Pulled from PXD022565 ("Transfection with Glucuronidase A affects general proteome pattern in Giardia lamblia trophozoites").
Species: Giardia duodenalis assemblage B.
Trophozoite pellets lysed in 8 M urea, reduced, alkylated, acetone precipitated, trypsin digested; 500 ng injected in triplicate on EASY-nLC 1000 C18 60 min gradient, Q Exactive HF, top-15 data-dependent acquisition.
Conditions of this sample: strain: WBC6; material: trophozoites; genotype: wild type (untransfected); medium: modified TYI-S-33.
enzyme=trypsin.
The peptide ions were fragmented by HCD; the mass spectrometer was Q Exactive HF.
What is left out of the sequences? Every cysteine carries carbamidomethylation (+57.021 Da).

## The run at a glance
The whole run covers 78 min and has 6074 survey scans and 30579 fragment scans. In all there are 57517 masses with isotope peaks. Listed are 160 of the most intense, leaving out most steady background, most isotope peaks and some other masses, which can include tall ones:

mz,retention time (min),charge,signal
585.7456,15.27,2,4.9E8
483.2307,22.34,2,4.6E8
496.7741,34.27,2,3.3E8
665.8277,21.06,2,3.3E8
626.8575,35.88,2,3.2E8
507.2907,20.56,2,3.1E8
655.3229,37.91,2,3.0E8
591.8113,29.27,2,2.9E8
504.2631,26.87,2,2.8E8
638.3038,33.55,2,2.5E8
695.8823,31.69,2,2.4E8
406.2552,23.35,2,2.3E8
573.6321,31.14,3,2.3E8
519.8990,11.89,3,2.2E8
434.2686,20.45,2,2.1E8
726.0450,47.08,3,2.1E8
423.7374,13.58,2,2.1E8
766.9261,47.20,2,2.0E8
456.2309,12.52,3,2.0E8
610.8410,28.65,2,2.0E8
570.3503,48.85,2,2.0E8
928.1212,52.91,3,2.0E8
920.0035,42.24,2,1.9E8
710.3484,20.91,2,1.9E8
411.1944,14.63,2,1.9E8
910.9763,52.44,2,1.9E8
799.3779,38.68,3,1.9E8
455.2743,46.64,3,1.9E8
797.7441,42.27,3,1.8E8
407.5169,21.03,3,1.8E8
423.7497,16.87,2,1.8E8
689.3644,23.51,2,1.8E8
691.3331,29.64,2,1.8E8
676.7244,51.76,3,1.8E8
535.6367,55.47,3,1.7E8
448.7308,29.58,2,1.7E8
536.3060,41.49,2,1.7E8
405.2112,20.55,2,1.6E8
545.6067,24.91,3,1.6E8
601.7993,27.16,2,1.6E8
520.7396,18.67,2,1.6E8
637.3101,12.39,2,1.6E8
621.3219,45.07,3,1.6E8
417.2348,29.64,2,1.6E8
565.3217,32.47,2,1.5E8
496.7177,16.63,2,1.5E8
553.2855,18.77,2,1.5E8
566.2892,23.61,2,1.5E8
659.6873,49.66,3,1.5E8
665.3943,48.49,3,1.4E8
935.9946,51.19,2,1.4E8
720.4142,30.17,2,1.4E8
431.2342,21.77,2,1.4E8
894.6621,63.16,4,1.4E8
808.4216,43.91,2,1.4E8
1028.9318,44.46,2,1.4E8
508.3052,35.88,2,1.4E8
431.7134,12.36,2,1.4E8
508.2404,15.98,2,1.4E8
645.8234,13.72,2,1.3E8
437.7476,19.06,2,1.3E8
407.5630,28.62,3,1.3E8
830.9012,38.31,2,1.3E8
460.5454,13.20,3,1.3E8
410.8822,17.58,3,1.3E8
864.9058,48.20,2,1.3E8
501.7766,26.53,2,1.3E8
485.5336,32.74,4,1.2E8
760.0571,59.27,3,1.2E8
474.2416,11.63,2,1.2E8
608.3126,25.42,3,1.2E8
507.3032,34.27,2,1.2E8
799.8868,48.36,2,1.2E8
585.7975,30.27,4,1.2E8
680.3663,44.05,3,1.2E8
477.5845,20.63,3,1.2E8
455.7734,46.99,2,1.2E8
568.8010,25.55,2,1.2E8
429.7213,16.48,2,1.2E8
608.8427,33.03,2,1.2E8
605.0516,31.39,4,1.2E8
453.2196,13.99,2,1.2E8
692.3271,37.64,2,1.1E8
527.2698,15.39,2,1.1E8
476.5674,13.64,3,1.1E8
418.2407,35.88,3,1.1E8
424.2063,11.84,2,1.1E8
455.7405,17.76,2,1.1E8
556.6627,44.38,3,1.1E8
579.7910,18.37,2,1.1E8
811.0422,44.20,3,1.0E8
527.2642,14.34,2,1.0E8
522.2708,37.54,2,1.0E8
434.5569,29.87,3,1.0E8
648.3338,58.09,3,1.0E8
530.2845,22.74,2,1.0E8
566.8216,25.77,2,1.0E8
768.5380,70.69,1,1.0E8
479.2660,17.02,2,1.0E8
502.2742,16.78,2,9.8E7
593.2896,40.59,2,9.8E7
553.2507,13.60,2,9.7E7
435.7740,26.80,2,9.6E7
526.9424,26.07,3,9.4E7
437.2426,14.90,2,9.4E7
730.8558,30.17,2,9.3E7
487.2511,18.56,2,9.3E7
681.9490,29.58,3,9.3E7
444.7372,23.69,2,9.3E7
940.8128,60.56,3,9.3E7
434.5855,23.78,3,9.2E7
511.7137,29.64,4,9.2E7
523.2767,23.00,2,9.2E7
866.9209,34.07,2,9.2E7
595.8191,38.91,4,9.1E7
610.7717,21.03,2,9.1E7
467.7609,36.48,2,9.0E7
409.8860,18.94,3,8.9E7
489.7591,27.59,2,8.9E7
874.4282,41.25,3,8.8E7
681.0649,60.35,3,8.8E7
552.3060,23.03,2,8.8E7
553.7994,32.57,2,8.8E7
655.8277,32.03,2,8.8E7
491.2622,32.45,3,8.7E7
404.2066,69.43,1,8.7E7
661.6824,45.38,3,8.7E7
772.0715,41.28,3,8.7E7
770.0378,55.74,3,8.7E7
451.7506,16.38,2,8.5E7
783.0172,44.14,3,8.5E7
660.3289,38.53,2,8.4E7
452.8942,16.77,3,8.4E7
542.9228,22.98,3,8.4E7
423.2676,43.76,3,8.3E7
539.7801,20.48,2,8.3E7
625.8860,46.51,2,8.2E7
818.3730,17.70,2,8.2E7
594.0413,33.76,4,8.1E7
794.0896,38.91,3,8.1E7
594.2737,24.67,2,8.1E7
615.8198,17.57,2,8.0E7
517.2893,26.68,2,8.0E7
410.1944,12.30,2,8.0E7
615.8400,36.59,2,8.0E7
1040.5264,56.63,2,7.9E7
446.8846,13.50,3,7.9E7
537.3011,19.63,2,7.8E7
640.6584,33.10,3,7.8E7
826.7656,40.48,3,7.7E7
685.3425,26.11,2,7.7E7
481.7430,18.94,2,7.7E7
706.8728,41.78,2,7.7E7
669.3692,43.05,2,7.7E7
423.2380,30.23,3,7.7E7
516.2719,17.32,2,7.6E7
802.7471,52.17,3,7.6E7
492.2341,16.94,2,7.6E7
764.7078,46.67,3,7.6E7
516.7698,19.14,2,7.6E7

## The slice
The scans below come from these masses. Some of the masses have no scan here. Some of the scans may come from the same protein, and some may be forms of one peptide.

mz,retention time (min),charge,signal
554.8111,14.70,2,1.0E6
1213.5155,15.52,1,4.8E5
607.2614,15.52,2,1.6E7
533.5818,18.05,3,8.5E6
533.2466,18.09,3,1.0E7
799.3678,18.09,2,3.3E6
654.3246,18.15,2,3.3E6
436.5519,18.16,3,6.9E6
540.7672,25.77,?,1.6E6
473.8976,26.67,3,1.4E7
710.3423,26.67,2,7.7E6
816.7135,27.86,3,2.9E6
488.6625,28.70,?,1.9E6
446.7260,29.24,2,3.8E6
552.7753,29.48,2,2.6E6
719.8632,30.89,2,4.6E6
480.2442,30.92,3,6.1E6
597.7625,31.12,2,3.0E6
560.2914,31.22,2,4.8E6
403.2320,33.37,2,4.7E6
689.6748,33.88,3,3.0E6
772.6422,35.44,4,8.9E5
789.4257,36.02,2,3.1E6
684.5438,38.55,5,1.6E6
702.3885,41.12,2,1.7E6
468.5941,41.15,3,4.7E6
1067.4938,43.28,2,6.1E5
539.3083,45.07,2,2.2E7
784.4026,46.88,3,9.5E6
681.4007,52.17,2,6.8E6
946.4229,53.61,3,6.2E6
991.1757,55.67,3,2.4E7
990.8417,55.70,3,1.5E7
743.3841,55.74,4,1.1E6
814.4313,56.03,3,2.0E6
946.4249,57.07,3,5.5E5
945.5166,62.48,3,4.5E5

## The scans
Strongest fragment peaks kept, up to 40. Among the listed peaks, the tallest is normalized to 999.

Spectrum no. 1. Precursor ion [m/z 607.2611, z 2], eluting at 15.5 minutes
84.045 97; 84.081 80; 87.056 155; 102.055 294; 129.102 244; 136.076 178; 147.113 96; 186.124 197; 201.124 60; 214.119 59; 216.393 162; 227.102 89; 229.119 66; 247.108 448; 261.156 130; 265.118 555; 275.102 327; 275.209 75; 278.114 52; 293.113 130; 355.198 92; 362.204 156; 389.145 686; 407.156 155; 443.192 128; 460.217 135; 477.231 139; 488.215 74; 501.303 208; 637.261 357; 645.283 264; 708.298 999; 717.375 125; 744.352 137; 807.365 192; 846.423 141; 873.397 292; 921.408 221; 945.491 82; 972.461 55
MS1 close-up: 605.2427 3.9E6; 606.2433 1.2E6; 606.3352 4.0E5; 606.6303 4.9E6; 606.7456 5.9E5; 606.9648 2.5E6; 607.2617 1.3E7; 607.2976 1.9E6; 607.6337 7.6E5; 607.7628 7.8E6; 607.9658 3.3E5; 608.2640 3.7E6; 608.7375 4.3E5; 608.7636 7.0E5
Top candidate: EYNVACDTNK
Match probability: 99%
Other candidates: n/a
Identified fragments: Imm-E-18 (84.045), Imm-K-17 (84.081), Imm-N (87.056), a1 (102.055), y1-18 (129.102), Imm-Y (136.076), y1 (147.113), int. NV-28 (186.124), int. NV (214.119), y2 (261.156), a2 (265.118), b2-18 (275.102), int. YN (278.114), b2 (293.113), y3 (362.204), b3-18 (389.145), b3 (407.156), y4 (477.231), b4-18 (488.215), y5 (637.261), y6 (708.298), y7 (807.365), y8 (921.408)
Probable second peptide in the scan: TREEEVEVESEPEKK, 3+, precursor 606.63. Ions: y2 (275.209), y4 (501.303), b5 (645.283), y6 (717.375), b6 (744.352), y7 (846.423), b7 (873.397), y8 (945.491), b8 (972.461)

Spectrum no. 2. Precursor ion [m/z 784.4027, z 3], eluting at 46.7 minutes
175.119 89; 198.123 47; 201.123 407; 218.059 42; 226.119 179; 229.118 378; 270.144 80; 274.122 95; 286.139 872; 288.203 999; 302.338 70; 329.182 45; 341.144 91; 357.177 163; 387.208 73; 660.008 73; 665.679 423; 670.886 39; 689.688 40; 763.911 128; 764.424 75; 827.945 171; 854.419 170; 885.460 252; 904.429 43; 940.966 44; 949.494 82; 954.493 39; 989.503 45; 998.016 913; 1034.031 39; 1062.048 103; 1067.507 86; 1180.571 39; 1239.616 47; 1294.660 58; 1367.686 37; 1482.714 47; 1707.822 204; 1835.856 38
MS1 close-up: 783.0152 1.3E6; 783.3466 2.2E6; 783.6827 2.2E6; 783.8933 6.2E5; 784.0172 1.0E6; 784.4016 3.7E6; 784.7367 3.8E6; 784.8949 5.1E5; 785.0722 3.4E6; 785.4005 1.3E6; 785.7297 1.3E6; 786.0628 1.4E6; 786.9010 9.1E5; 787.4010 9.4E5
Top candidate: DLGAPQDQGEVAALRQEVADLR
Match probability: 90%
Other candidates: n/a
Identified fragments: y1 (175.119), int. PQ-28 (198.123), a2 (201.123), int. PQ (226.119), b2 (229.118), b3 (286.139), y2 (288.203), a4 (329.182), int. PQD (341.144), b4 (357.177), y12^2+ (670.886), y14^2+ (763.911), y15^2+ (827.945), y16^2+ (885.460), y17^2+ (949.494), y18-17^2+ (989.503), y18^2+ (998.016), y20^2+ (1062.048)

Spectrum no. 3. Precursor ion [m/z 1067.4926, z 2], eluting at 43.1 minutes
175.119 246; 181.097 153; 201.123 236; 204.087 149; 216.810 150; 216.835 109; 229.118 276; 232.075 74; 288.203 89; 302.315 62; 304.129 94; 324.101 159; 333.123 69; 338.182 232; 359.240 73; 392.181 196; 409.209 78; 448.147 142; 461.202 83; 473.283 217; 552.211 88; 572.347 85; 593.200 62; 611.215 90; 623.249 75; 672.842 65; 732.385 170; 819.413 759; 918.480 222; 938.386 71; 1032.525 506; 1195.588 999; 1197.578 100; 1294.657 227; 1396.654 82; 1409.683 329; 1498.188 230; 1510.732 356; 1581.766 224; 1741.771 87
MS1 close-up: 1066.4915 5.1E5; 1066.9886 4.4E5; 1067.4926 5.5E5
Top candidate: DIYCATDVYNVSCVNALR as its M+1 isotope
Match probability: 99%
Other candidates: n/a
Identified fragments: y1 (175.119), a2 (201.123), b2 (229.118), int. CA (232.075), y2 (288.203), int. YC (324.101), int. CAT (333.123), y3 (359.240), b3 (392.181), int. CATD (448.147), y4 (473.283), b4 (552.211), y5 (572.347), b5 (623.249), y6 (732.385), y7 (819.413), y8 (918.480), b8 (938.386), y9 (1032.525), y10 (1195.588), y11 (1294.657), y12 (1409.683), y13 (1510.732), y14 (1581.766)

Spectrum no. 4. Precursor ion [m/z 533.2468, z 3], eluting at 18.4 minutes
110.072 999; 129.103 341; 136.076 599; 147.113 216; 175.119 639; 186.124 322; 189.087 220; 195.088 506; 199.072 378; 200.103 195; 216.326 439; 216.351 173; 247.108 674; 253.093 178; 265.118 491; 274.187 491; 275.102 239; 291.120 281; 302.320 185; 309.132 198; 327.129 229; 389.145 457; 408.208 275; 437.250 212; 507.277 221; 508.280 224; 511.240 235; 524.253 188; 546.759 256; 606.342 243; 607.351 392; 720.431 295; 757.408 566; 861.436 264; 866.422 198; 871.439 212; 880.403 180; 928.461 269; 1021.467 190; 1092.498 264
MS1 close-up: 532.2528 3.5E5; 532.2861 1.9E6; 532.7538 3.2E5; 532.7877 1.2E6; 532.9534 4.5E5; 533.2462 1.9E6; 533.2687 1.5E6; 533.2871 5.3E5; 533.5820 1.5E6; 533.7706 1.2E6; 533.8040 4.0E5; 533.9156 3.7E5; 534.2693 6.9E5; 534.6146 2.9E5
Compared with scan 1, this peptide measures about 384.21 Da heavier. Moved by the same mass: that scan's y4 to 861.436 (y7 here), y5 to 1021.467 (y8 here), y6 to 1092.498 (y9 here).
Top candidate: EYNVACDTNKEVR
Match probability: 90%
Other candidates: n/a
Identified fragments: Imm-Y (136.076), y1 (175.119), a2 (265.118), y2 (274.187), b2-18 (275.102), b3-18 (389.145), y8^2+ (511.240), y9^2+ (546.759), y7 (861.436), y8 (1021.467), y9 (1092.498)

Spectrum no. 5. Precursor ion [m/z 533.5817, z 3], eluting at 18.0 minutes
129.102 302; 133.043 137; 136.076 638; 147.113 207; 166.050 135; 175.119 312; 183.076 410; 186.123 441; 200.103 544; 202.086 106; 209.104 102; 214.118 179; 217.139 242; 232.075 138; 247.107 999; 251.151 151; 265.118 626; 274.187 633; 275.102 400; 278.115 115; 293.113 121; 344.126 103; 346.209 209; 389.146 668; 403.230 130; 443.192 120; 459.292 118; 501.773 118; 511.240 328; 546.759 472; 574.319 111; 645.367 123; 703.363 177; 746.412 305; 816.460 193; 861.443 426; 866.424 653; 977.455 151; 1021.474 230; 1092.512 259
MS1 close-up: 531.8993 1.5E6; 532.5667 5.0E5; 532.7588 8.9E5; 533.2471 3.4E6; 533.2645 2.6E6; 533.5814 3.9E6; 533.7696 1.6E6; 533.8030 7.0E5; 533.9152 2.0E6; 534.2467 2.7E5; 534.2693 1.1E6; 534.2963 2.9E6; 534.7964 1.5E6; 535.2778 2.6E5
Top candidate: EYNVACDTNKEVR as its M+1 isotope
Match probability: 99%
Other candidates: n/a
Identified fragments: Imm-C(cam) (133.043), Imm-Y (136.076), y1 (175.119), int. NV-28 (186.123), int. NV (214.118), int. AC (232.075), a2 (265.118), y2 (274.187), b2-18 (275.102), int. YN (278.115), b2 (293.113), b3-18 (389.146), y3 (403.230), y8^2+ (511.240), y9^2+ (546.759), y5 (645.367), y6 (746.412), y7 (861.443), y8 (1021.474), y9 (1092.512)

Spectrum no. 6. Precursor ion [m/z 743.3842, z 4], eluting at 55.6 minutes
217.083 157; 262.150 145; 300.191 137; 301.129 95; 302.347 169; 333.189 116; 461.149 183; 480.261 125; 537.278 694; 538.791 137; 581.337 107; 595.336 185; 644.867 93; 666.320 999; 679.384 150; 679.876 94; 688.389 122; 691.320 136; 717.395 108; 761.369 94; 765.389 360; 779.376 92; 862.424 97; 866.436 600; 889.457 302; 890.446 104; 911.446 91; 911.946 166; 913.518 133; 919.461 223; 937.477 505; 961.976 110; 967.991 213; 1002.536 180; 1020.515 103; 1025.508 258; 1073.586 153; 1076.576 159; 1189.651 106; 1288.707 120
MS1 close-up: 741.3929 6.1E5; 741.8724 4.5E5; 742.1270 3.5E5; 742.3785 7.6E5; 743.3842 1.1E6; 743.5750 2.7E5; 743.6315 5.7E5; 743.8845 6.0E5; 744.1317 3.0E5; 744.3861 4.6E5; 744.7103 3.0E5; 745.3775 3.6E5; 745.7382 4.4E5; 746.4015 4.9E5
Top candidate: IPTKYPNVYLVSVSEEDVATVEGFASR
Match probability: 99%
Other candidates: n/a
Identified fragments: int. SE (217.083), y2 (262.150), int. LVS (300.191), y3 (333.189), int. SEED (461.149), y4 (480.261), y5 (537.278), b9^2+ (538.791), b10^2+ (595.336), b11^2+ (644.867), y6 (666.320), b12-18^2+ (679.384), b12-17^2+ (679.876), b12^2+ (688.389), y7 (765.389), y8 (866.436), b8 (913.518), y9-18 (919.461), y9 (937.477), b17^2+ (967.991), b9 (1076.576), b10 (1189.651)

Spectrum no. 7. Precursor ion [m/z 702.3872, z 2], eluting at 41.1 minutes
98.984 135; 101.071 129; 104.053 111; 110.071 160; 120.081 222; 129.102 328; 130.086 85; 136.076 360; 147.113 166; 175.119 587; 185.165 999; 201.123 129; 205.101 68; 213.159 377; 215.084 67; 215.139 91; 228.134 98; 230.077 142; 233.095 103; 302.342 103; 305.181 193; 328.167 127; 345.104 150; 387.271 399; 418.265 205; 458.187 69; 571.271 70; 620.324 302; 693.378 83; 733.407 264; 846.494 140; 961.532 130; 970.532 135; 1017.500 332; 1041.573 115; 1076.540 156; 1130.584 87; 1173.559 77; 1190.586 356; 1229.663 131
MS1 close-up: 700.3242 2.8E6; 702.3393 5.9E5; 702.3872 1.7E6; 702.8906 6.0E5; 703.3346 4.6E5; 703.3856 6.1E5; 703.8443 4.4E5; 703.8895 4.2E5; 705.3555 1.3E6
Top candidate: MTLASLREDLVR
Match probability: 90%
Other candidates: n/a
Identified fragments: Imm-M (104.053), y1 (175.119), a2 (205.101), b2-18 (215.084), b2 (233.095), b3-18 (328.167), y3 (387.271), p-18^2+ (693.378), y8-17 (970.532), b9 (1017.500), y9-17 (1041.573), b10 (1130.584), b11 (1229.663)
Probable second peptide in the scan: VLNDDLLSDIGTK, 2+, precursor 701.87. Ions: y1 (147.113), b2 (213.159), y3 (305.181), y4 (418.265), y6 (620.324), y7 (733.407), y8 (846.494), y10 (1076.540), y11 (1190.586)

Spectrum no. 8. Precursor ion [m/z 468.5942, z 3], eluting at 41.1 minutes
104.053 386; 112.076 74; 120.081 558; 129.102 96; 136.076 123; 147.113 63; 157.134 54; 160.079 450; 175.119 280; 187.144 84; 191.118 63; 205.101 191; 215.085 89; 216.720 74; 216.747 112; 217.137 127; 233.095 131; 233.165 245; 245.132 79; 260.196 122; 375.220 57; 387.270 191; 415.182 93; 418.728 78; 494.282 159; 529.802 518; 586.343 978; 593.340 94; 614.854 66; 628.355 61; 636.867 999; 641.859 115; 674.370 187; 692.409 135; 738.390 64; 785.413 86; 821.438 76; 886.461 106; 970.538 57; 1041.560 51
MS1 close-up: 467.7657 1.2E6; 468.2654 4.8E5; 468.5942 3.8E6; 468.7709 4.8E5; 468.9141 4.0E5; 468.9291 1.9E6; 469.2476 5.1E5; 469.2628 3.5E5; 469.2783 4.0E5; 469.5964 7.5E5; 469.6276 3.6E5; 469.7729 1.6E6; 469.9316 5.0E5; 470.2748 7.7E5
Same neutral mass as scan 7, at another charge and at about the same time. Shared peaks include that scan's b2, y1 and y3.
Top candidate: MTLASLREDLVR
Match probability: 99%
Other candidates: n/a
Identified fragments: Imm-M (104.053), y1 (175.119), a2 (205.101), b2-18 (215.085), b2 (233.095), y3 (387.270), y8^2+ (494.282), y9^2+ (529.802), y10^2+ (586.343), y11-17^2+ (628.355), y11^2+ (636.867), y8-17 (970.538), y9-17 (1041.560)

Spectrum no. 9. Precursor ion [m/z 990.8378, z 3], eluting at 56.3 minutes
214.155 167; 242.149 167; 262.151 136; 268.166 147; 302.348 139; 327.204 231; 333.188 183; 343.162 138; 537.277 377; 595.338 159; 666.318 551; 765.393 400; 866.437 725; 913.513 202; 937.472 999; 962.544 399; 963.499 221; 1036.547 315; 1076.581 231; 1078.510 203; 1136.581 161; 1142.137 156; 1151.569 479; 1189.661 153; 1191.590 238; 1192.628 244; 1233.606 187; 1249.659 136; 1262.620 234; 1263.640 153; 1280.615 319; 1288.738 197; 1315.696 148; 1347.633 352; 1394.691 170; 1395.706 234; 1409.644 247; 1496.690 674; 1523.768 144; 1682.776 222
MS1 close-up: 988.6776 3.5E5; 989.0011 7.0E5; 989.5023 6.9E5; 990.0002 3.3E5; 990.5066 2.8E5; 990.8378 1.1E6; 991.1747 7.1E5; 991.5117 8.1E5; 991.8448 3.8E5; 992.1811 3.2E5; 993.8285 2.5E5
The same neutral mass as scan 6, in a different charge state. The peaks in common include scan 6's b10^2+, y2, y3, y5, y6, y7, y8 and y9.
Top candidate: IPTKYPNVYLVSVSEEDVATVEGFASR
Match probability: 99%
Other candidates: n/a
Identified fragments: y2 (262.151), int. PTK (327.204), y3 (333.188), y5 (537.277), b10^2+ (595.338), y6 (666.318), y7 (765.393), y8 (866.437), b8 (913.513), y9 (937.472), y10 (1036.547), b9 (1076.581), y11 (1151.569), b10 (1189.661), y12-18 (1262.620), y12 (1280.615), b11 (1288.738), y13 (1409.644), y14 (1496.690), y16 (1682.776)

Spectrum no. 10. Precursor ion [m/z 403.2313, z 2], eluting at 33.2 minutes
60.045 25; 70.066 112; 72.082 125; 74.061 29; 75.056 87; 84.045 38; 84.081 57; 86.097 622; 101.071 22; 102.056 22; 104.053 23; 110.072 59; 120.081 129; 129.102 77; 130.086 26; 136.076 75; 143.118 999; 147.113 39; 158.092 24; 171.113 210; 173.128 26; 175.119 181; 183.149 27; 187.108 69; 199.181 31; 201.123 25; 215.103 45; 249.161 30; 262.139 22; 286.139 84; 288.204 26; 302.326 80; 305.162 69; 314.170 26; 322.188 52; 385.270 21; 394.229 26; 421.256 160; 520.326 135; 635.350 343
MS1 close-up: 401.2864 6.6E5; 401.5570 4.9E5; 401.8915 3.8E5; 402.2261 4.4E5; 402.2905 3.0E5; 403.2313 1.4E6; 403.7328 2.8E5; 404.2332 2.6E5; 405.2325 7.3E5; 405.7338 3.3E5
Top candidate: GIDVVFR
Match probability: 99%
Other candidates: n/a
Identified fragments: Imm-V (72.082), Imm-L/I (86.097), Imm-F (120.081), a2 (143.118), y1-17 (158.092), b2 (171.113), y1 (175.119), int. DV-28 (187.108), int. DV (215.103), b3 (286.139), y2-17 (305.162), int. DVV (314.170), y2 (322.188), p-18^2+ (394.229), y3 (421.256), y4 (520.326), y5 (635.350)

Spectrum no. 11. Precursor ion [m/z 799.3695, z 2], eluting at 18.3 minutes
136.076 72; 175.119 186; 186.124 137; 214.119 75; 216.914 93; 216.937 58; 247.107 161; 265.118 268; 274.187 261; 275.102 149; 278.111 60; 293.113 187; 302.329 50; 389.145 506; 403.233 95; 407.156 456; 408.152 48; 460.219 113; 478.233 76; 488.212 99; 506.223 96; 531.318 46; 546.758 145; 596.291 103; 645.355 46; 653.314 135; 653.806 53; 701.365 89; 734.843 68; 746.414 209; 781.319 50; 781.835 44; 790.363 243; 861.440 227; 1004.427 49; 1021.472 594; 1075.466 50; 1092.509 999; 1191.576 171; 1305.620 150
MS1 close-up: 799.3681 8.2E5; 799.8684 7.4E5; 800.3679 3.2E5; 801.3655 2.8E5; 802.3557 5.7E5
The same neutral mass as scan 4, at another charge and at about the same time. The peaks in common include that scan's y1, y2, y7, y8, y9 and y9^2+.
Top candidate: EYNVACDTNKEVR
Match probability: 99%
Other candidates: n/a
Identified fragments: Imm-Y (136.076), y1 (175.119), int. NV-28 (186.124), int. NV (214.119), a2 (265.118), y2 (274.187), b2-18 (275.102), int. YN (278.111), b2 (293.113), b3-18 (389.145), y3 (403.233), b3 (407.156), a4 (478.233), b4-18 (488.212), b4 (506.223), y9^2+ (546.758), y10^2+ (596.291), y11^2+ (653.314), y12^2+ (734.843), y6 (746.414), p-18^2+ (790.363), y7 (861.440), y8 (1021.472), y9 (1092.509), y10 (1191.576), y11 (1305.620)

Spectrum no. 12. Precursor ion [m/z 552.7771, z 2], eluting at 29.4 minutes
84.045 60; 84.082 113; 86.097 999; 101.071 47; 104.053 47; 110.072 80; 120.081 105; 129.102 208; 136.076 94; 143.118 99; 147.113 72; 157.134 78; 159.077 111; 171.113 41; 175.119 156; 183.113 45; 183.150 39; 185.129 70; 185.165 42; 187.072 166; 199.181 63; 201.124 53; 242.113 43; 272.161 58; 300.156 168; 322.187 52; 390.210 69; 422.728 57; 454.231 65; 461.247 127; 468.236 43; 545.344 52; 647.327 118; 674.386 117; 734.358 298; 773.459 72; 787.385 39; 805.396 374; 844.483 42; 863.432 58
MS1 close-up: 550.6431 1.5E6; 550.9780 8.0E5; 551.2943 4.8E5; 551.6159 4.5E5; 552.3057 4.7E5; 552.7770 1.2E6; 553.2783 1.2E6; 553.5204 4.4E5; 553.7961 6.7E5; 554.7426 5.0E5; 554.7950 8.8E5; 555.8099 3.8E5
Top candidate: DAIASWASQR
Match probability: 99%
Other candidates: n/a
Identified fragments: Imm-Q-17 (84.045), Imm-L/I (86.097), Imm-Q (101.071), int. AI-28 (157.134), a2 (159.077), y1 (175.119), int. AI (185.129), b2 (187.072), a3 (272.161), b3 (300.156), y3 (390.210), y4 (461.247), y5 (647.327), y6 (734.358), y7-18 (787.385), y7 (805.396)

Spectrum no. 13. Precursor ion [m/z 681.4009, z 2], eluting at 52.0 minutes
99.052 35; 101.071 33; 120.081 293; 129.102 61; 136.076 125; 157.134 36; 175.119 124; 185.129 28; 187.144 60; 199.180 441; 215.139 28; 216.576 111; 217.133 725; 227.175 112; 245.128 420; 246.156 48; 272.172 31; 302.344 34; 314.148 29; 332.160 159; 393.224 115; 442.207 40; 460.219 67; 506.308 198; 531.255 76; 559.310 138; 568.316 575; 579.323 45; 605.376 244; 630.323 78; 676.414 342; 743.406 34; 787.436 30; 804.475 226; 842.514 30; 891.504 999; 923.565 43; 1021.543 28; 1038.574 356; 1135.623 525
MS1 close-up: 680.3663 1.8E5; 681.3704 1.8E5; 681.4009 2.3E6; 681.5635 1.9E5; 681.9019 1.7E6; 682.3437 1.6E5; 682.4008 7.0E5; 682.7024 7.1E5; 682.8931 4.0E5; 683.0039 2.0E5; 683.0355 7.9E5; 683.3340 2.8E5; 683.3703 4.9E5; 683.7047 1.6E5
Top candidate: LLPFSQAVIFAR
Match probability: 99%
Other candidates: n/a
Identified fragments: Imm-Q (101.071), Imm-F (120.081), y1 (175.119), a2 (199.180), int. PF-28 (217.133), b2 (227.175), int. PF (245.128), y2 (246.156), int. PFS-18 (314.148), int. PFS (332.160), y3 (393.224), int. PFSQ (460.219), y4 (506.308), int. PFSQA (531.255), y10-18^2+ (559.310), y10^2+ (568.316), y5 (605.376), int. PFSQAV (630.323), y6 (676.414), y7 (804.475), y8 (891.504), y9-17 (1021.543), y9 (1038.574), y10 (1135.623)

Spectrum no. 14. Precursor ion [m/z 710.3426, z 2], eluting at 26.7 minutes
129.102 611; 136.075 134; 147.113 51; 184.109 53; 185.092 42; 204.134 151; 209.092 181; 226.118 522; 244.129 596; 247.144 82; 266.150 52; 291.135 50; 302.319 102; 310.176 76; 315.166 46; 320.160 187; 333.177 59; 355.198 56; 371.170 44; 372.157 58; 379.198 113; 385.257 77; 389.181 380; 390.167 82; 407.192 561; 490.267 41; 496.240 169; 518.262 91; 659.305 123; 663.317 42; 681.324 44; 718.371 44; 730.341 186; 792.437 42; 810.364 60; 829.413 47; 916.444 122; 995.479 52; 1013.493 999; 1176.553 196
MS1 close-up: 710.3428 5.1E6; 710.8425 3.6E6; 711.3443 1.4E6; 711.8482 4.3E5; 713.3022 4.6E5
Top candidate: DKYPSVAYYEGK
Match probability: 95%
Other candidates: n/a
Identified fragments: y1-18 (129.102), Imm-Y (136.075), y1 (147.113), int. PS (185.092), y2 (204.134), b2-18 (226.118), b2 (244.129), y3-18 (315.166), y3 (333.177), int. PSVA (355.198), a3 (379.198), b3-18 (389.181), b3-17 (390.167), b3 (407.192), y4 (496.240), int. PSVAY (518.262), y5 (659.305), int. PSVAYY (681.324), y6 (730.341), y7 (829.413), y8 (916.444), y9-18 (995.479), y9 (1013.493), y10 (1176.553)

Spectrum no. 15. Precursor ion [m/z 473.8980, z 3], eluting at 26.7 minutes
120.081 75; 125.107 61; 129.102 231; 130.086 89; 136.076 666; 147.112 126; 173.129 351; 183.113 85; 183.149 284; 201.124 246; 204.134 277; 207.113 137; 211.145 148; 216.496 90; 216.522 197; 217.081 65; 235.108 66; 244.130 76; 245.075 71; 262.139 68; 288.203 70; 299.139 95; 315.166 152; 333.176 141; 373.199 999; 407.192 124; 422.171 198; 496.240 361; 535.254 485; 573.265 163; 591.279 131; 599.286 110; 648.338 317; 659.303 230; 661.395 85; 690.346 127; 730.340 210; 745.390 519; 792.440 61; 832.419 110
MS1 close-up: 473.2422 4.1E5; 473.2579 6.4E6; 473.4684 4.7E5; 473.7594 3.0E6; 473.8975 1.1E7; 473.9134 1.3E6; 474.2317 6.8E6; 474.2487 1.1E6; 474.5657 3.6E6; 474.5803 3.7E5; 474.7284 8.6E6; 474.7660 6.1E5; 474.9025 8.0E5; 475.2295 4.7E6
Same neutral mass as scan 14, in a different charge state and at about the same time. Shared peaks include scan 14's b2, b3, y1, y2, y3, y4, y5 and y6.
Top candidate: DKYPSVAYYEGK
Match probability: 99%
Other candidates: n/a
Identified fragments: y1-18 (129.102), y1-17 (130.086), Imm-Y (136.076), y1 (147.112), y2 (204.134), int. AY-28 (207.113), int. AY (235.108), b2 (244.130), y3-18 (315.166), y3 (333.176), b3 (407.192), y4 (496.240), b9-18^2+ (535.254), b5-18 (573.265), b5 (591.279), y5 (659.303), b6 (690.346), y6 (730.340)
Probable second peptide in the scan: LSPLLCDK, 2+, precursor 473.26. Ions: b2 (201.124), y2 (262.139), y3 (422.171), y5 (648.338), y6 (745.390), y7 (832.419)

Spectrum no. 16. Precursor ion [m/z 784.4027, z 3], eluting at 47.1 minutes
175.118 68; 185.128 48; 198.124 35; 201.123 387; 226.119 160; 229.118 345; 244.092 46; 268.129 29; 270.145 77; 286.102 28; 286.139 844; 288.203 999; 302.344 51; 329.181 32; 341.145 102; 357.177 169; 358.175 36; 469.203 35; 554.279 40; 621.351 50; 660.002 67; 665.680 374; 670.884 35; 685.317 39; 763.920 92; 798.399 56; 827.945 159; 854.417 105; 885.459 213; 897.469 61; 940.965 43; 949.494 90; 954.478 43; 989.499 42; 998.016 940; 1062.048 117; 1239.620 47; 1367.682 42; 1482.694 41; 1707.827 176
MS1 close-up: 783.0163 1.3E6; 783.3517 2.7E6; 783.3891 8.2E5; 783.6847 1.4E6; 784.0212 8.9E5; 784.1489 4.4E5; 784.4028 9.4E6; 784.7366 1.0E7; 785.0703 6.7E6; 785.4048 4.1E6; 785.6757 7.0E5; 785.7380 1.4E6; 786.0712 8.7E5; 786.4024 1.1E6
The same precursor as scan 2 and at about the same time. Recurring here: scan 2's y2, y12^2+, y14^2+, y15^2+, y16^2+, y17^2+, y18^2+ and y20^2+.
Top candidate: DLGAPQDQGEVAALRQEVADLR
Match probability: 99%
Other candidates: n/a
Identified fragments: y1 (175.118), int. AL (185.128), int. PQ-28 (198.124), a2 (201.123), int. PQ (226.119), b2 (229.118), int. QD (244.092), b3-18 (268.129), b3 (286.139), y2 (288.203), a4 (329.181), int. PQD (341.145), b4 (357.177), int. PQDQ (469.203), y11^2+ (621.351), y12^2+ (670.884), y14^2+ (763.920), y15^2+ (827.945), y16^2+ (885.459), y17^2+ (949.494), y18-17^2+ (989.499), y18^2+ (998.016), y20^2+ (1062.048)

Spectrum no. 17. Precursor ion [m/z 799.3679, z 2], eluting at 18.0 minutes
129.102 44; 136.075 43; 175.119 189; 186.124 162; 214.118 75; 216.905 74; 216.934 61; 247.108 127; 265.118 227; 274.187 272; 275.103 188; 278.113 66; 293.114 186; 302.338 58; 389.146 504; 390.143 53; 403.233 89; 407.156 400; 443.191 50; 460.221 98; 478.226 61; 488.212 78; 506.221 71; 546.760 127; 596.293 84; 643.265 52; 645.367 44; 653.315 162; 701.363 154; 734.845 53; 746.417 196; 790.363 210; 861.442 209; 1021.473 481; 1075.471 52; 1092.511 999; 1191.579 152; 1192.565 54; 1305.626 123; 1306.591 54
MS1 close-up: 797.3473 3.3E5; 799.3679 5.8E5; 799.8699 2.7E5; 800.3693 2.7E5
Same neutral mass as scan 4, at another charge and at about the same time. The peaks in common include scan 4's y1, y2, y7, y8, y9 and y9^2+.
Top candidate: EYNVACDTNKEVR
Match probability: 99%
Other candidates: n/a
Identified fragments: Imm-Y (136.075), y1 (175.119), int. NV-28 (186.124), int. NV (214.118), a2 (265.118), y2 (274.187), b2-18 (275.103), int. YN (278.113), b2 (293.114), b3-18 (389.146), y3 (403.233), b3 (407.156), a4 (478.226), b4-18 (488.212), b4 (506.221), y9^2+ (546.760), y10^2+ (596.293), y5 (645.367), y11^2+ (653.315), y12^2+ (734.845), y6 (746.417), p-18^2+ (790.363), y7 (861.442), y8 (1021.473), y9 (1092.511), y10 (1191.579), y11 (1305.626)

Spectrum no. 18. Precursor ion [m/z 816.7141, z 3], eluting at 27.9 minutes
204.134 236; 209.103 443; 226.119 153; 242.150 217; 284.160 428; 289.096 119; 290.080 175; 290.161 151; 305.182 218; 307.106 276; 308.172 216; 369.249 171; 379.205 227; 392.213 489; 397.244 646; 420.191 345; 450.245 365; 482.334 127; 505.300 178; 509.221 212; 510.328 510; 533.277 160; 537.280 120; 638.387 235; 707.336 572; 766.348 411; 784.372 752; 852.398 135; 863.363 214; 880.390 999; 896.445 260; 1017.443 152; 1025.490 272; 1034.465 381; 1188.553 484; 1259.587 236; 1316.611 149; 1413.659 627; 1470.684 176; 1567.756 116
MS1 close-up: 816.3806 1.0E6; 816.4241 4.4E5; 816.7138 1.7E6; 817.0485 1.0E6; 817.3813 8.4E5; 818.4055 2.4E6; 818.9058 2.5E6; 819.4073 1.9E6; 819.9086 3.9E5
Top candidate: HAVAASNDNPGPGAYENNYLSTGK as its M+1 isotope
Match probability: 99%
Other candidates: n/a
Identified fragments: y2 (204.134), b2 (209.103), int. PGA (226.119), int. AVA (242.150), b3-18 (290.161), y3 (305.182), b3 (308.172), b4 (379.205), y4 (392.213), b5 (450.245), y5 (505.300), b11-17^2+ (509.221), b6 (537.280), y13^2+ (707.336), b8 (766.348), y15^2+ (784.372), a9 (852.398), b9-17 (863.363), b9 (880.390), y8 (896.445), b11-17 (1017.443), y9 (1025.490), b11 (1034.465), b14 (1259.587), y12 (1316.611), y13 (1413.659), y14 (1470.684)

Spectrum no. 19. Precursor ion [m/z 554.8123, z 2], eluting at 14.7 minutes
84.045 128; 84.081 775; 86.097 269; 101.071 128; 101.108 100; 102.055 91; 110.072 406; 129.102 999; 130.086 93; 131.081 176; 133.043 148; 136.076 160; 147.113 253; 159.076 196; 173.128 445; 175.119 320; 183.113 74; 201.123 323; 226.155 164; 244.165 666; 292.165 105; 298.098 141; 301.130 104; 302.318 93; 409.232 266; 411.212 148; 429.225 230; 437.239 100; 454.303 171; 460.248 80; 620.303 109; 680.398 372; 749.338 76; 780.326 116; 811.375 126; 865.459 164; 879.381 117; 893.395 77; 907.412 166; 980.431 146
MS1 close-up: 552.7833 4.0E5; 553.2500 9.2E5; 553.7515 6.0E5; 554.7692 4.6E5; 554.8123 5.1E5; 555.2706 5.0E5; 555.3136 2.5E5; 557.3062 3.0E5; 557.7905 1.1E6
Top candidate: KYHPEPLPK
Match probability: 99%
Other candidates: n/a
Identified fragments: Imm-E-18 (84.045), Imm-K-17 (84.081), Imm-L/I (86.097), a1 (101.108), Imm-E (102.055), Imm-H (110.072), y1-18 (129.102), y1-17 (130.086), Imm-Y (136.076), y1 (147.113), y2-18 (226.155), y2 (244.165), b2 (292.165), y7^2+ (409.232), b3-18 (411.212), b3 (429.225), int. PEPL (437.239), y4 (454.303), y6 (680.398), b7 (865.459)

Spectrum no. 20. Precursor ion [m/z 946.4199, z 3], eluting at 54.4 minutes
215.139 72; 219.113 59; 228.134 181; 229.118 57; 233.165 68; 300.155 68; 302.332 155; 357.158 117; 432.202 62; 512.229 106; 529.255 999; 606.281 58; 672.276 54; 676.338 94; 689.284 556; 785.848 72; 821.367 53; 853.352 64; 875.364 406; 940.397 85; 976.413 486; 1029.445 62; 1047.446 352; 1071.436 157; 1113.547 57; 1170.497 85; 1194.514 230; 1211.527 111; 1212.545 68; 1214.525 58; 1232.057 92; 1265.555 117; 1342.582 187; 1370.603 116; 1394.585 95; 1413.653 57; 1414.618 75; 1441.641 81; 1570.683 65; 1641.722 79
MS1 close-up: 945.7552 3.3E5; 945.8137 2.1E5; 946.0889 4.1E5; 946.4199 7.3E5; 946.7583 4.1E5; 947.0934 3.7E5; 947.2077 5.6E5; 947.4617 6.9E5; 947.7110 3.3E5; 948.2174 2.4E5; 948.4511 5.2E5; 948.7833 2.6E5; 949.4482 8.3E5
Top candidate: VQEYKPGMSYM[Oxidation]IEAFATWCPPCR
Match probability: 55%
Other candidates: VQEYKPGM[Oxidation]SYMIEAFATWCPPCR - 35%
The doubt is over which residue is modified.
Identified fragments (top candidate): int. AF (219.113), b2 (228.134), y3 (432.202), y4-17 (512.229), y4 (529.255), y5 (689.284), y6 (875.364), y7 (976.413), y8-18 (1029.445), y8 (1047.446), y9 (1194.514), y10 (1265.555), y11 (1394.585)

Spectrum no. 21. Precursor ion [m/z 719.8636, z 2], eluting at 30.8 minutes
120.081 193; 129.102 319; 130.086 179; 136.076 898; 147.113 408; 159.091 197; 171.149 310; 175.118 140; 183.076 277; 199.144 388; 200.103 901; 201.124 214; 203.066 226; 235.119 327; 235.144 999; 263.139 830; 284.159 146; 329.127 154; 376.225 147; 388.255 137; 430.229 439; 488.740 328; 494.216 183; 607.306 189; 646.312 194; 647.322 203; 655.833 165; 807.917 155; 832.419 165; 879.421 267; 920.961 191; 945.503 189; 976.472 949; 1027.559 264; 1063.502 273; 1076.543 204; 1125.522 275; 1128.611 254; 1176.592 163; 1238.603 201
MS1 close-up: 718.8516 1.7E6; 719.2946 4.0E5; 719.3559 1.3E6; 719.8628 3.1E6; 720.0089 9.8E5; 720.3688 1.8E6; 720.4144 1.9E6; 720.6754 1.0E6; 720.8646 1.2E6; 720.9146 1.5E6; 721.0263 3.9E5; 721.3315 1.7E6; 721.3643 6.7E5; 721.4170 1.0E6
Top candidate: GAPHMILMSAPADK
Match probability: 65%
Other candidates: GAPHMLLMSAPADK - 25%
Mass alone cannot separate the I and L versions.
Identified fragments (top candidate): y1-18 (129.102), y1-17 (130.086), y1 (147.113), y4 (430.229), b5 (494.216), b6 (607.306), y12-17^2+ (647.322), y12^2+ (655.833), y8 (832.419), y9 (945.503), y10 (1076.543)
Probable second peptide in the scan: YVLSPPGTAEYNK, 2+, precursor 719.86. Ions: b2 (263.139), b3 (376.225), y8 (879.421), y9 (976.472), y10 (1063.502), y11 (1176.592)

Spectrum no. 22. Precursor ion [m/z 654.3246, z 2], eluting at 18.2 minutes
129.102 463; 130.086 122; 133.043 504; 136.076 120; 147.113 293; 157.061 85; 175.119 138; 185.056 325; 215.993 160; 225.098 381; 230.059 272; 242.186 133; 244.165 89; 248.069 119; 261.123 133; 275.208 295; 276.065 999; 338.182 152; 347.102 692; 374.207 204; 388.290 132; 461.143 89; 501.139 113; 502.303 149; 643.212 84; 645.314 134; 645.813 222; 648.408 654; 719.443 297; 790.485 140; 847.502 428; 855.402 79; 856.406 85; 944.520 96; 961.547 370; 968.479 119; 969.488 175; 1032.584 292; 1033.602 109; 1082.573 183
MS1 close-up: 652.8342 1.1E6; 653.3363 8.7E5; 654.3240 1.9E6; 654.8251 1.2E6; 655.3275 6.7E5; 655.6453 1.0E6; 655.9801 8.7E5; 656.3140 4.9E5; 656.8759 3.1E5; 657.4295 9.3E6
Top candidate: CDANGAAPYLKK
Match probability: 99%
Other candidates: n/a
Identified fragments: y1-18 (129.102), y1-17 (130.086), a1 (133.043), Imm-Y (136.076), y1 (147.113), int. LK (242.186), a2 (248.069), int. PY (261.123), y2 (275.208), b2 (276.065), b3 (347.102), int. PYL (374.207), y3 (388.290), b4 (461.143), b5-17 (501.139), int. PYLK (502.303), b7-17 (643.212), p-18^2+ (645.314), p-17^2+ (645.813), y5 (648.408), y6 (719.443), y7 (790.485), y8 (847.502), y9-17 (944.520), y9 (961.547), y10 (1032.584)

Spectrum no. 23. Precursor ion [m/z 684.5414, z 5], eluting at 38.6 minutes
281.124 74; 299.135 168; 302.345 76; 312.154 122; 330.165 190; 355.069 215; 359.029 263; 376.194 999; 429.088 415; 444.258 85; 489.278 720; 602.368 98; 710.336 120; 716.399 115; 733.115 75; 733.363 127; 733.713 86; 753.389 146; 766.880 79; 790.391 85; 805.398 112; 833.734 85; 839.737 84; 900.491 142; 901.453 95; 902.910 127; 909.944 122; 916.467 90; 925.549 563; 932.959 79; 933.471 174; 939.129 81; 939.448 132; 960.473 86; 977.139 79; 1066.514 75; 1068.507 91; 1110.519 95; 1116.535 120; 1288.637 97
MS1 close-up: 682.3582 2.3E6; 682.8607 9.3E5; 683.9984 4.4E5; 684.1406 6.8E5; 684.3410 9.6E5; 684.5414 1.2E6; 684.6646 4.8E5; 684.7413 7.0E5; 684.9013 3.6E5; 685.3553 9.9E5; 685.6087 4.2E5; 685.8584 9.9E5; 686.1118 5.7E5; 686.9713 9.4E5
Top candidate: unidentified

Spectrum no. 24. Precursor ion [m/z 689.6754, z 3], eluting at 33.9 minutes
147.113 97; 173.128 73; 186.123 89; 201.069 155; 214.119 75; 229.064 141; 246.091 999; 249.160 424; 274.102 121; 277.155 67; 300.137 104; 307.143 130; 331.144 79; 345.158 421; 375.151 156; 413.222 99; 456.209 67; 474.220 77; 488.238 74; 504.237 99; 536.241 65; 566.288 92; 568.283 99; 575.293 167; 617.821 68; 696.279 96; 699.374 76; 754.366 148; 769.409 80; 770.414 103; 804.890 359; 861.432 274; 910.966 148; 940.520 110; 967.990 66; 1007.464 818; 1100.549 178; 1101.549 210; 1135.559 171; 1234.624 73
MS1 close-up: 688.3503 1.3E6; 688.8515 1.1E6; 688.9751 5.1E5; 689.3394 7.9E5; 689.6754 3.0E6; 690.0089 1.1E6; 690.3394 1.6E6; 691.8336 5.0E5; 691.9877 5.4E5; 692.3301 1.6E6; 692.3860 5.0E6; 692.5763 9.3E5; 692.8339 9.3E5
Top candidate: no confident match

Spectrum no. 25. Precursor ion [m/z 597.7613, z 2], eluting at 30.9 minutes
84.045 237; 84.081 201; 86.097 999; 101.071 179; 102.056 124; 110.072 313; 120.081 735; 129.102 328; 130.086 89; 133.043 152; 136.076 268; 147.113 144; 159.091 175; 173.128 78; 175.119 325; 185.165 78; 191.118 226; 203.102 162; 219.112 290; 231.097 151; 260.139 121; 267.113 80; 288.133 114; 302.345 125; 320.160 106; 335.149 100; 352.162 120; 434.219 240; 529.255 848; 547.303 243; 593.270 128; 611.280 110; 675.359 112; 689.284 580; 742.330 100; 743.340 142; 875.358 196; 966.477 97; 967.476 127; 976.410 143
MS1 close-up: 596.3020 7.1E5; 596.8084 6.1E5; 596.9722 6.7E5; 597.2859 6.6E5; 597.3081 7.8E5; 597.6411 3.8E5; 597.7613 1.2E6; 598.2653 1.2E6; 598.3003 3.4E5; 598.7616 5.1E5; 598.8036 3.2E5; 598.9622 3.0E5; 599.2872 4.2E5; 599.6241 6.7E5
Top candidate: FATWCPPCR
Match probability: 99%
Other candidates: n/a
Identified fragments: Imm-F (120.081), Imm-C(cam) (133.043), Imm-W (159.091), y1 (175.119), a2 (191.118), b2 (219.112), int. TW-28 (260.139), int. TW (288.133), b3 (320.160), y2 (335.149), y4 (529.255), y5 (689.284), y6 (875.358), y7 (976.410)
Probable second peptide in the scan: ESKEHIVSGFQIVCR, 3+, precursor 596.97. Ions: y3 (434.219), y4 (547.303), b5 (611.280), y5 (675.359), y8 (966.477)

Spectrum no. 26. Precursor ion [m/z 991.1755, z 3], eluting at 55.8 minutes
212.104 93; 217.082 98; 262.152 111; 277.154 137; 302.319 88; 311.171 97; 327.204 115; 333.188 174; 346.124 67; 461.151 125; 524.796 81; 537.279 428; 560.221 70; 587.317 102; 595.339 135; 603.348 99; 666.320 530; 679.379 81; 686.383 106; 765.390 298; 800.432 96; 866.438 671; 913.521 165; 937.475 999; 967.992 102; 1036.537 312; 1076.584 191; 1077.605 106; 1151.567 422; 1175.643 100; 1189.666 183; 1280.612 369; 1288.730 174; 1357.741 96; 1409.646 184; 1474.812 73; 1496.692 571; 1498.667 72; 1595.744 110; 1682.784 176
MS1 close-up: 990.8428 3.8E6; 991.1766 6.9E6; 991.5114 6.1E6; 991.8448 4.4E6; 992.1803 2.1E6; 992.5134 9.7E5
Top candidate: IPTKYPNVYLVSVSEEDVATVEGFASR as its M+1 isotope
Match probability: 99%
Other candidates: n/a
Identified fragments: int. PN (212.104), int. SE (217.082), y2 (262.152), int. YL (277.154), int. PNV (311.171), int. PTK (327.204), y3 (333.188), int. SEE (346.124), int. SEED (461.151), y5 (537.279), int. PTKYP (587.317), b10^2+ (595.339), b5 (603.348), y6 (666.320), b12-18^2+ (679.379), int. PNVYLV (686.383), y7 (765.390), y8 (866.438), b8 (913.521), y9 (937.475), b17^2+ (967.992), y10 (1036.537), b9 (1076.584), y11 (1151.567), b10 (1189.666), y12 (1280.612), b11 (1288.730), b12-18 (1357.741), y13 (1409.646), b13 (1474.812), y14 (1496.692), y15 (1595.744), y16 (1682.784)

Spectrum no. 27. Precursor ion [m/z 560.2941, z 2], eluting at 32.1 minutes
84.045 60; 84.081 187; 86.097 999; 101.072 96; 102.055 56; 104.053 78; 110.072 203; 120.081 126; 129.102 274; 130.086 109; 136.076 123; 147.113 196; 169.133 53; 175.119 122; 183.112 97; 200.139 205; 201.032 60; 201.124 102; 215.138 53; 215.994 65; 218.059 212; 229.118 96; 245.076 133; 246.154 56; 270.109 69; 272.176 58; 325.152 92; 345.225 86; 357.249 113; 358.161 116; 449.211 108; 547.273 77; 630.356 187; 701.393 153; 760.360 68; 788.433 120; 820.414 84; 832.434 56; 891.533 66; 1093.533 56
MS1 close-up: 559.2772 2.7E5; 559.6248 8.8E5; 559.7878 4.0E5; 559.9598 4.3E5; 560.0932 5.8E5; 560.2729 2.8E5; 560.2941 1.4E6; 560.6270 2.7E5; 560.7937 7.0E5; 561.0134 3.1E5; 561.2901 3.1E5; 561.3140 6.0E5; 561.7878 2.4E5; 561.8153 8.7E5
Top candidate: GCIGCLTPLK as its M+1 isotope
Match probability: 70%
Other candidates: n/a
Identified fragments: Imm-K-17 (84.081), Imm-L/I (86.097), y1-18 (129.102), y1-17 (130.086), y1 (147.113), b2 (218.059), y3 (357.249), y7 (788.433)

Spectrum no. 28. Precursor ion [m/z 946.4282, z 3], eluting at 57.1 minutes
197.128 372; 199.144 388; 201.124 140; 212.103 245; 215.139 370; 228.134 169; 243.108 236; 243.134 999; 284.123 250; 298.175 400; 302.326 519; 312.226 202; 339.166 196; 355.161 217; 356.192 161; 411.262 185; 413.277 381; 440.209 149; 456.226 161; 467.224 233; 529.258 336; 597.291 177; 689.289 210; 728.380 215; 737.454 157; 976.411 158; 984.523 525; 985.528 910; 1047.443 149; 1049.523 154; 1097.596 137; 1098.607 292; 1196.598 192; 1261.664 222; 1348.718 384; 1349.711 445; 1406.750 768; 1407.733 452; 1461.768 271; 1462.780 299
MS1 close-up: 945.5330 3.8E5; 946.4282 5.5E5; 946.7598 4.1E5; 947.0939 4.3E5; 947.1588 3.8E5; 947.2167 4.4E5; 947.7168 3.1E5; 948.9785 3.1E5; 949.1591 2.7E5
Against scan 25, this peptide measures about 1642.75 Da heavier. Recurring here: scan 25's y4, y5 and y7.
Top candidate: VQEYKPGMSYM[Oxidation]IEAFATWCPPCR
Match probability: 70%
Other candidates: VQEYKPGM[Oxidation]SYMIEAFATWCPPCR - 20%
The doubt is over which residue is modified.
Identified fragments (top candidate): b2 (228.134), b3-18 (339.166), b8^2+ (467.224), y4 (529.258), y5 (689.289), y7 (976.411), y8 (1047.443)

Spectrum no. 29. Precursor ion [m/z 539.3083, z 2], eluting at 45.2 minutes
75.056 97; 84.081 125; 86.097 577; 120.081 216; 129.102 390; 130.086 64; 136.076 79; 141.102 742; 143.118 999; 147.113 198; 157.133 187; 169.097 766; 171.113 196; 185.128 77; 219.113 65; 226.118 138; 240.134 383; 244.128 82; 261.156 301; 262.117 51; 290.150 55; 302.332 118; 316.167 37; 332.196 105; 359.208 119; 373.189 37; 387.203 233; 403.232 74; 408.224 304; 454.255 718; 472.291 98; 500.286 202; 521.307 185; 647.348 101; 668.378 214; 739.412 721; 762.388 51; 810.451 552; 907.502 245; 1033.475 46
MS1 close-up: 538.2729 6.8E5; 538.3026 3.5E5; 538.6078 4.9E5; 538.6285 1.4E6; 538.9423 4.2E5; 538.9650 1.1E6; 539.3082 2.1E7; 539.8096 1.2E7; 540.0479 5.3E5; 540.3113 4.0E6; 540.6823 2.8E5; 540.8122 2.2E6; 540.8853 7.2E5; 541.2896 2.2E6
Top candidate: GIPAAFLFNK
Match probability: 99%
Other candidates: n/a
Identified fragments: Imm-K-17 (84.081), Imm-L/I (86.097), Imm-F (120.081), y1-18 (129.102), y1-17 (130.086), int. PA-28 (141.102), a2 (143.118), y1 (147.113), int. PA (169.097), b2 (171.113), int. AF (219.113), int. PAA (240.134), y2-17 (244.128), y2 (261.156), int. FN (262.117), int. AAF (290.150), int. AFL (332.196), int. PAAF (387.203), int. AAFL (403.232), y3 (408.224), y8^2+ (454.255), int. PAAFL (500.286), y4 (521.307), y5 (668.378), y6 (739.412), y7 (810.451), y8 (907.502)

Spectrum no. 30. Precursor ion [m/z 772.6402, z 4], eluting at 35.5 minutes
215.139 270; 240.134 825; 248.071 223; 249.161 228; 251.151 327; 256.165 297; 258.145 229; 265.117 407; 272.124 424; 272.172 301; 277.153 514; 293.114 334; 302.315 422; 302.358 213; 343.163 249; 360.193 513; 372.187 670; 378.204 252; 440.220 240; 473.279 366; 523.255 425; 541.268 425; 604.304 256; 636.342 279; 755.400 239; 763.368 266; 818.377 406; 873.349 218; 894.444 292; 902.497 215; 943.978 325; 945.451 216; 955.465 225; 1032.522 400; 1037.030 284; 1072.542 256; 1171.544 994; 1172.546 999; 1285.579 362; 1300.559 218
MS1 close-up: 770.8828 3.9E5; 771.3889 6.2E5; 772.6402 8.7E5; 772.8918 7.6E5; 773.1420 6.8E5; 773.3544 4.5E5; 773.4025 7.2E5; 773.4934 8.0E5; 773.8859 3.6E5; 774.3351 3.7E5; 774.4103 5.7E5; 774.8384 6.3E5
Top candidate: ALAEAAGTTGTASVVLLQEPSKDASDGEDRK
Match probability: 60%
Other candidates: n/a
Identified fragments: b3 (256.165), y5 (604.304), y16^2+ (894.444), y17^2+ (943.978), y19^2+ (1037.030), y20^2+ (1072.542)

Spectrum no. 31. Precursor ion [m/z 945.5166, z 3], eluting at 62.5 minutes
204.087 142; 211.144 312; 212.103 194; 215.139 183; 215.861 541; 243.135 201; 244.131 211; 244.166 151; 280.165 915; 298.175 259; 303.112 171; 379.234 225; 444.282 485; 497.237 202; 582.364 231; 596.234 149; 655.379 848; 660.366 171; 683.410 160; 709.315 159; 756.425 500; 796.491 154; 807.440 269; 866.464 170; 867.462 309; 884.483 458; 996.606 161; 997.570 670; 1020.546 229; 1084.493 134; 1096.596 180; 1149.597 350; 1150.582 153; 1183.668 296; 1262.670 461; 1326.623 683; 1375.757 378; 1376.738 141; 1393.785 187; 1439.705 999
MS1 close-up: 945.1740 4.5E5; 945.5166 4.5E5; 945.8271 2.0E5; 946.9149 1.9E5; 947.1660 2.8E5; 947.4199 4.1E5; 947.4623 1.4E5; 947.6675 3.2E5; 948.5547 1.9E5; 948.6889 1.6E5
Top candidate: LEFIDIHDIDDIPLSVLQTPNPSLK as its M+2 isotope
Match probability: 90%
Other candidates: n/a
Identified fragments: int. IP (211.144), int. PN (212.103), a2 (215.139), b2 (243.135), int. PLS-18 (280.165), int. PLS (298.175), y4 (444.282), y6 (655.379), y7 (756.425), y8-17 (867.462), y8 (884.483), y9 (997.570), y11 (1183.668), b11 (1326.623), b12 (1439.705)

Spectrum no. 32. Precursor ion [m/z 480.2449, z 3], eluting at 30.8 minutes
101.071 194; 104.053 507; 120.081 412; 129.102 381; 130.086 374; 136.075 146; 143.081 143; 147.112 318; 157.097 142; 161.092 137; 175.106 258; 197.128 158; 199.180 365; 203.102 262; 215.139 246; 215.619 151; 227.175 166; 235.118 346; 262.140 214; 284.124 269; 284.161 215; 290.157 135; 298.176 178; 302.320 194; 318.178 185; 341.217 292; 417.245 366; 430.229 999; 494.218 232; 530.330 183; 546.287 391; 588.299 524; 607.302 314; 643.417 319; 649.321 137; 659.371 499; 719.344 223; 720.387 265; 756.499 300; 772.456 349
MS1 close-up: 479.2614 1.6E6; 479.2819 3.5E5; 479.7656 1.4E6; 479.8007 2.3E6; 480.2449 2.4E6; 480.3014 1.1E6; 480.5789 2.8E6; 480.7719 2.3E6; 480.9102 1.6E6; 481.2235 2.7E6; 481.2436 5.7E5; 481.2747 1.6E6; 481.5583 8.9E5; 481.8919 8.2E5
Top candidate: GAPHMILMSAPADK
Match probability: 70%
Other candidates: GAPHMLLMSAPADK - 25%
Mass alone cannot separate the I and L versions.
Identified fragments (top candidate): a2 (101.071), Imm-M (104.053), y1-18 (129.102), y1-17 (130.086), y1 (147.112), y4^2+ (215.619), y2 (262.140), int. PAD (284.124), y4 (430.229), b5 (494.218), y6 (588.299), b6 (607.302), y7 (719.344), b7 (720.387)
Probable second peptide in the scan: TTILLVGNK, 2+, precursor 479.80. Ions: b2 (203.102), y3 (318.178), y4 (417.245), y5 (530.330), y6 (643.417), y7 (756.499)

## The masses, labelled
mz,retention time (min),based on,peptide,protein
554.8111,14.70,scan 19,KYHPEPLPK,Nitroreductase Fd-NR2 (A0A132NPJ4)
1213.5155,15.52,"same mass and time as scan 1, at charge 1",EYNVACDTNK,Protein disulfide reductase/ TlpA-like family protein/ FixW (A0A132NXA2)
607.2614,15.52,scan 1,EYNVACDTNK,Protein disulfide reductase/ TlpA-like family protein/ FixW (A0A132NXA2)
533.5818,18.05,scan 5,EYNVACDTNKEVR as its M+1 isotope,Protein disulfide reductase/ TlpA-like family protein/ FixW (A0A132NXA2)
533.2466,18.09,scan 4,EYNVACDTNKEVR,Protein disulfide reductase/ TlpA-like family protein/ FixW (A0A132NXA2)
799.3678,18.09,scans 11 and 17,EYNVACDTNKEVR,Protein disulfide reductase/ TlpA-like family protein/ FixW (A0A132NXA2)
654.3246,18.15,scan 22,CDANGAAPYLKK,-
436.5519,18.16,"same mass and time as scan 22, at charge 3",CDANGAAPYLKK,-
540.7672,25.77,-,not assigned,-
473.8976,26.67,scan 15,DKYPSVAYYEGK,-
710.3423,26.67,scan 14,DKYPSVAYYEGK,-
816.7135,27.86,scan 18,HAVAASNDNPGPGAYENNYLSTGK as its M+1 isotope,-
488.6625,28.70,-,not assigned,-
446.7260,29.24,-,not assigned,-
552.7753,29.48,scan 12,DAIASWASQR,-
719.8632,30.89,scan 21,GAPHMILMSAPADK (I or L uncertain),Nitroreductase Fd-NR2 (A0A132NPJ4)
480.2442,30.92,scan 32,GAPHMILMSAPADK (I or L uncertain),Nitroreductase Fd-NR2 (A0A132NPJ4)
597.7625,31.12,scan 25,FATWCPPCR,Protein disulfide reductase/ TlpA-like family protein/ FixW (A0A132NXA2)
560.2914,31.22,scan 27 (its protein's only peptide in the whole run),GCIGCLTPLK as its M+1 isotope (uncertain),"Putative AMMECR1 protein (A0A132NRQ3), if the peptide is right (rests on one peptide)"
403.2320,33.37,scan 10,GIDVVFR,Nitroreductase Fd-NR2 (A0A132NPJ4)
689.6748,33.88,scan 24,not assigned,-
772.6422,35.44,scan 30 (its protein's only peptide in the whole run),ALAEAAGTTGTASVVLLQEPSKDASDGEDRK (uncertain),"H/ACA ribonucleoprotein complex subunit 2 (A0A132NYK4), if the peptide is right (rests on one peptide)"
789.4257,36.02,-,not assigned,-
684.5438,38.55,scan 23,not assigned,-
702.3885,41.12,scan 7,MTLASLREDLVR,-
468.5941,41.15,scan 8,MTLASLREDLVR,-
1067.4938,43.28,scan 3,DIYCATDVYNVSCVNALR as its M+1 isotope,-
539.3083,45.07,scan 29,GIPAAFLFNK,Protein disulfide reductase/ TlpA-like family protein/ FixW (A0A132NXA2)
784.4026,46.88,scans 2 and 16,DLGAPQDQGEVAALRQEVADLR,-
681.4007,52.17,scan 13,LLPFSQAVIFAR,-
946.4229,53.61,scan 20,VQEYKPGMSYM[Oxidation]IEAFATWCPPCR (site uncertain),Protein disulfide reductase/ TlpA-like family protein/ FixW (A0A132NXA2)
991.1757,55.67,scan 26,IPTKYPNVYLVSVSEEDVATVEGFASR as its M+1 isotope,Protein disulfide reductase/ TlpA-like family protein/ FixW (A0A132NXA2)
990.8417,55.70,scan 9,IPTKYPNVYLVSVSEEDVATVEGFASR,Protein disulfide reductase/ TlpA-like family protein/ FixW (A0A132NXA2)
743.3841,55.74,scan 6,IPTKYPNVYLVSVSEEDVATVEGFASR,Protein disulfide reductase/ TlpA-like family protein/ FixW (A0A132NXA2)
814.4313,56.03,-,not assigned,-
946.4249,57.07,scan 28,VQEYKPGMSYM[Oxidation]IEAFATWCPPCR (site uncertain),Protein disulfide reductase/ TlpA-like family protein/ FixW (A0A132NXA2)
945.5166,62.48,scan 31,LEFIDIHDIDDIPLSVLQTPNPSLK as its M+2 isotope,-

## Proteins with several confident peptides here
- Scans 1, 4, 5, 6, 9, 11, 17, 20, 25, 26, 28 and 29: 6 peptides of Protein disulfide reductase/ TlpA-like family protein/ FixW (QR46_1281, A0A132NXA2). These scans cover residues 14-36, 45-71, 77-89 and 99-108 of its 133 residues.
- Scans 10, 19, 21 and 32: 3 peptides of Nitroreductase Fd-NR2 (QR46_4001, A0A132NPJ4). These scans cover residues 92-100 and 159-179 of its 264 residues.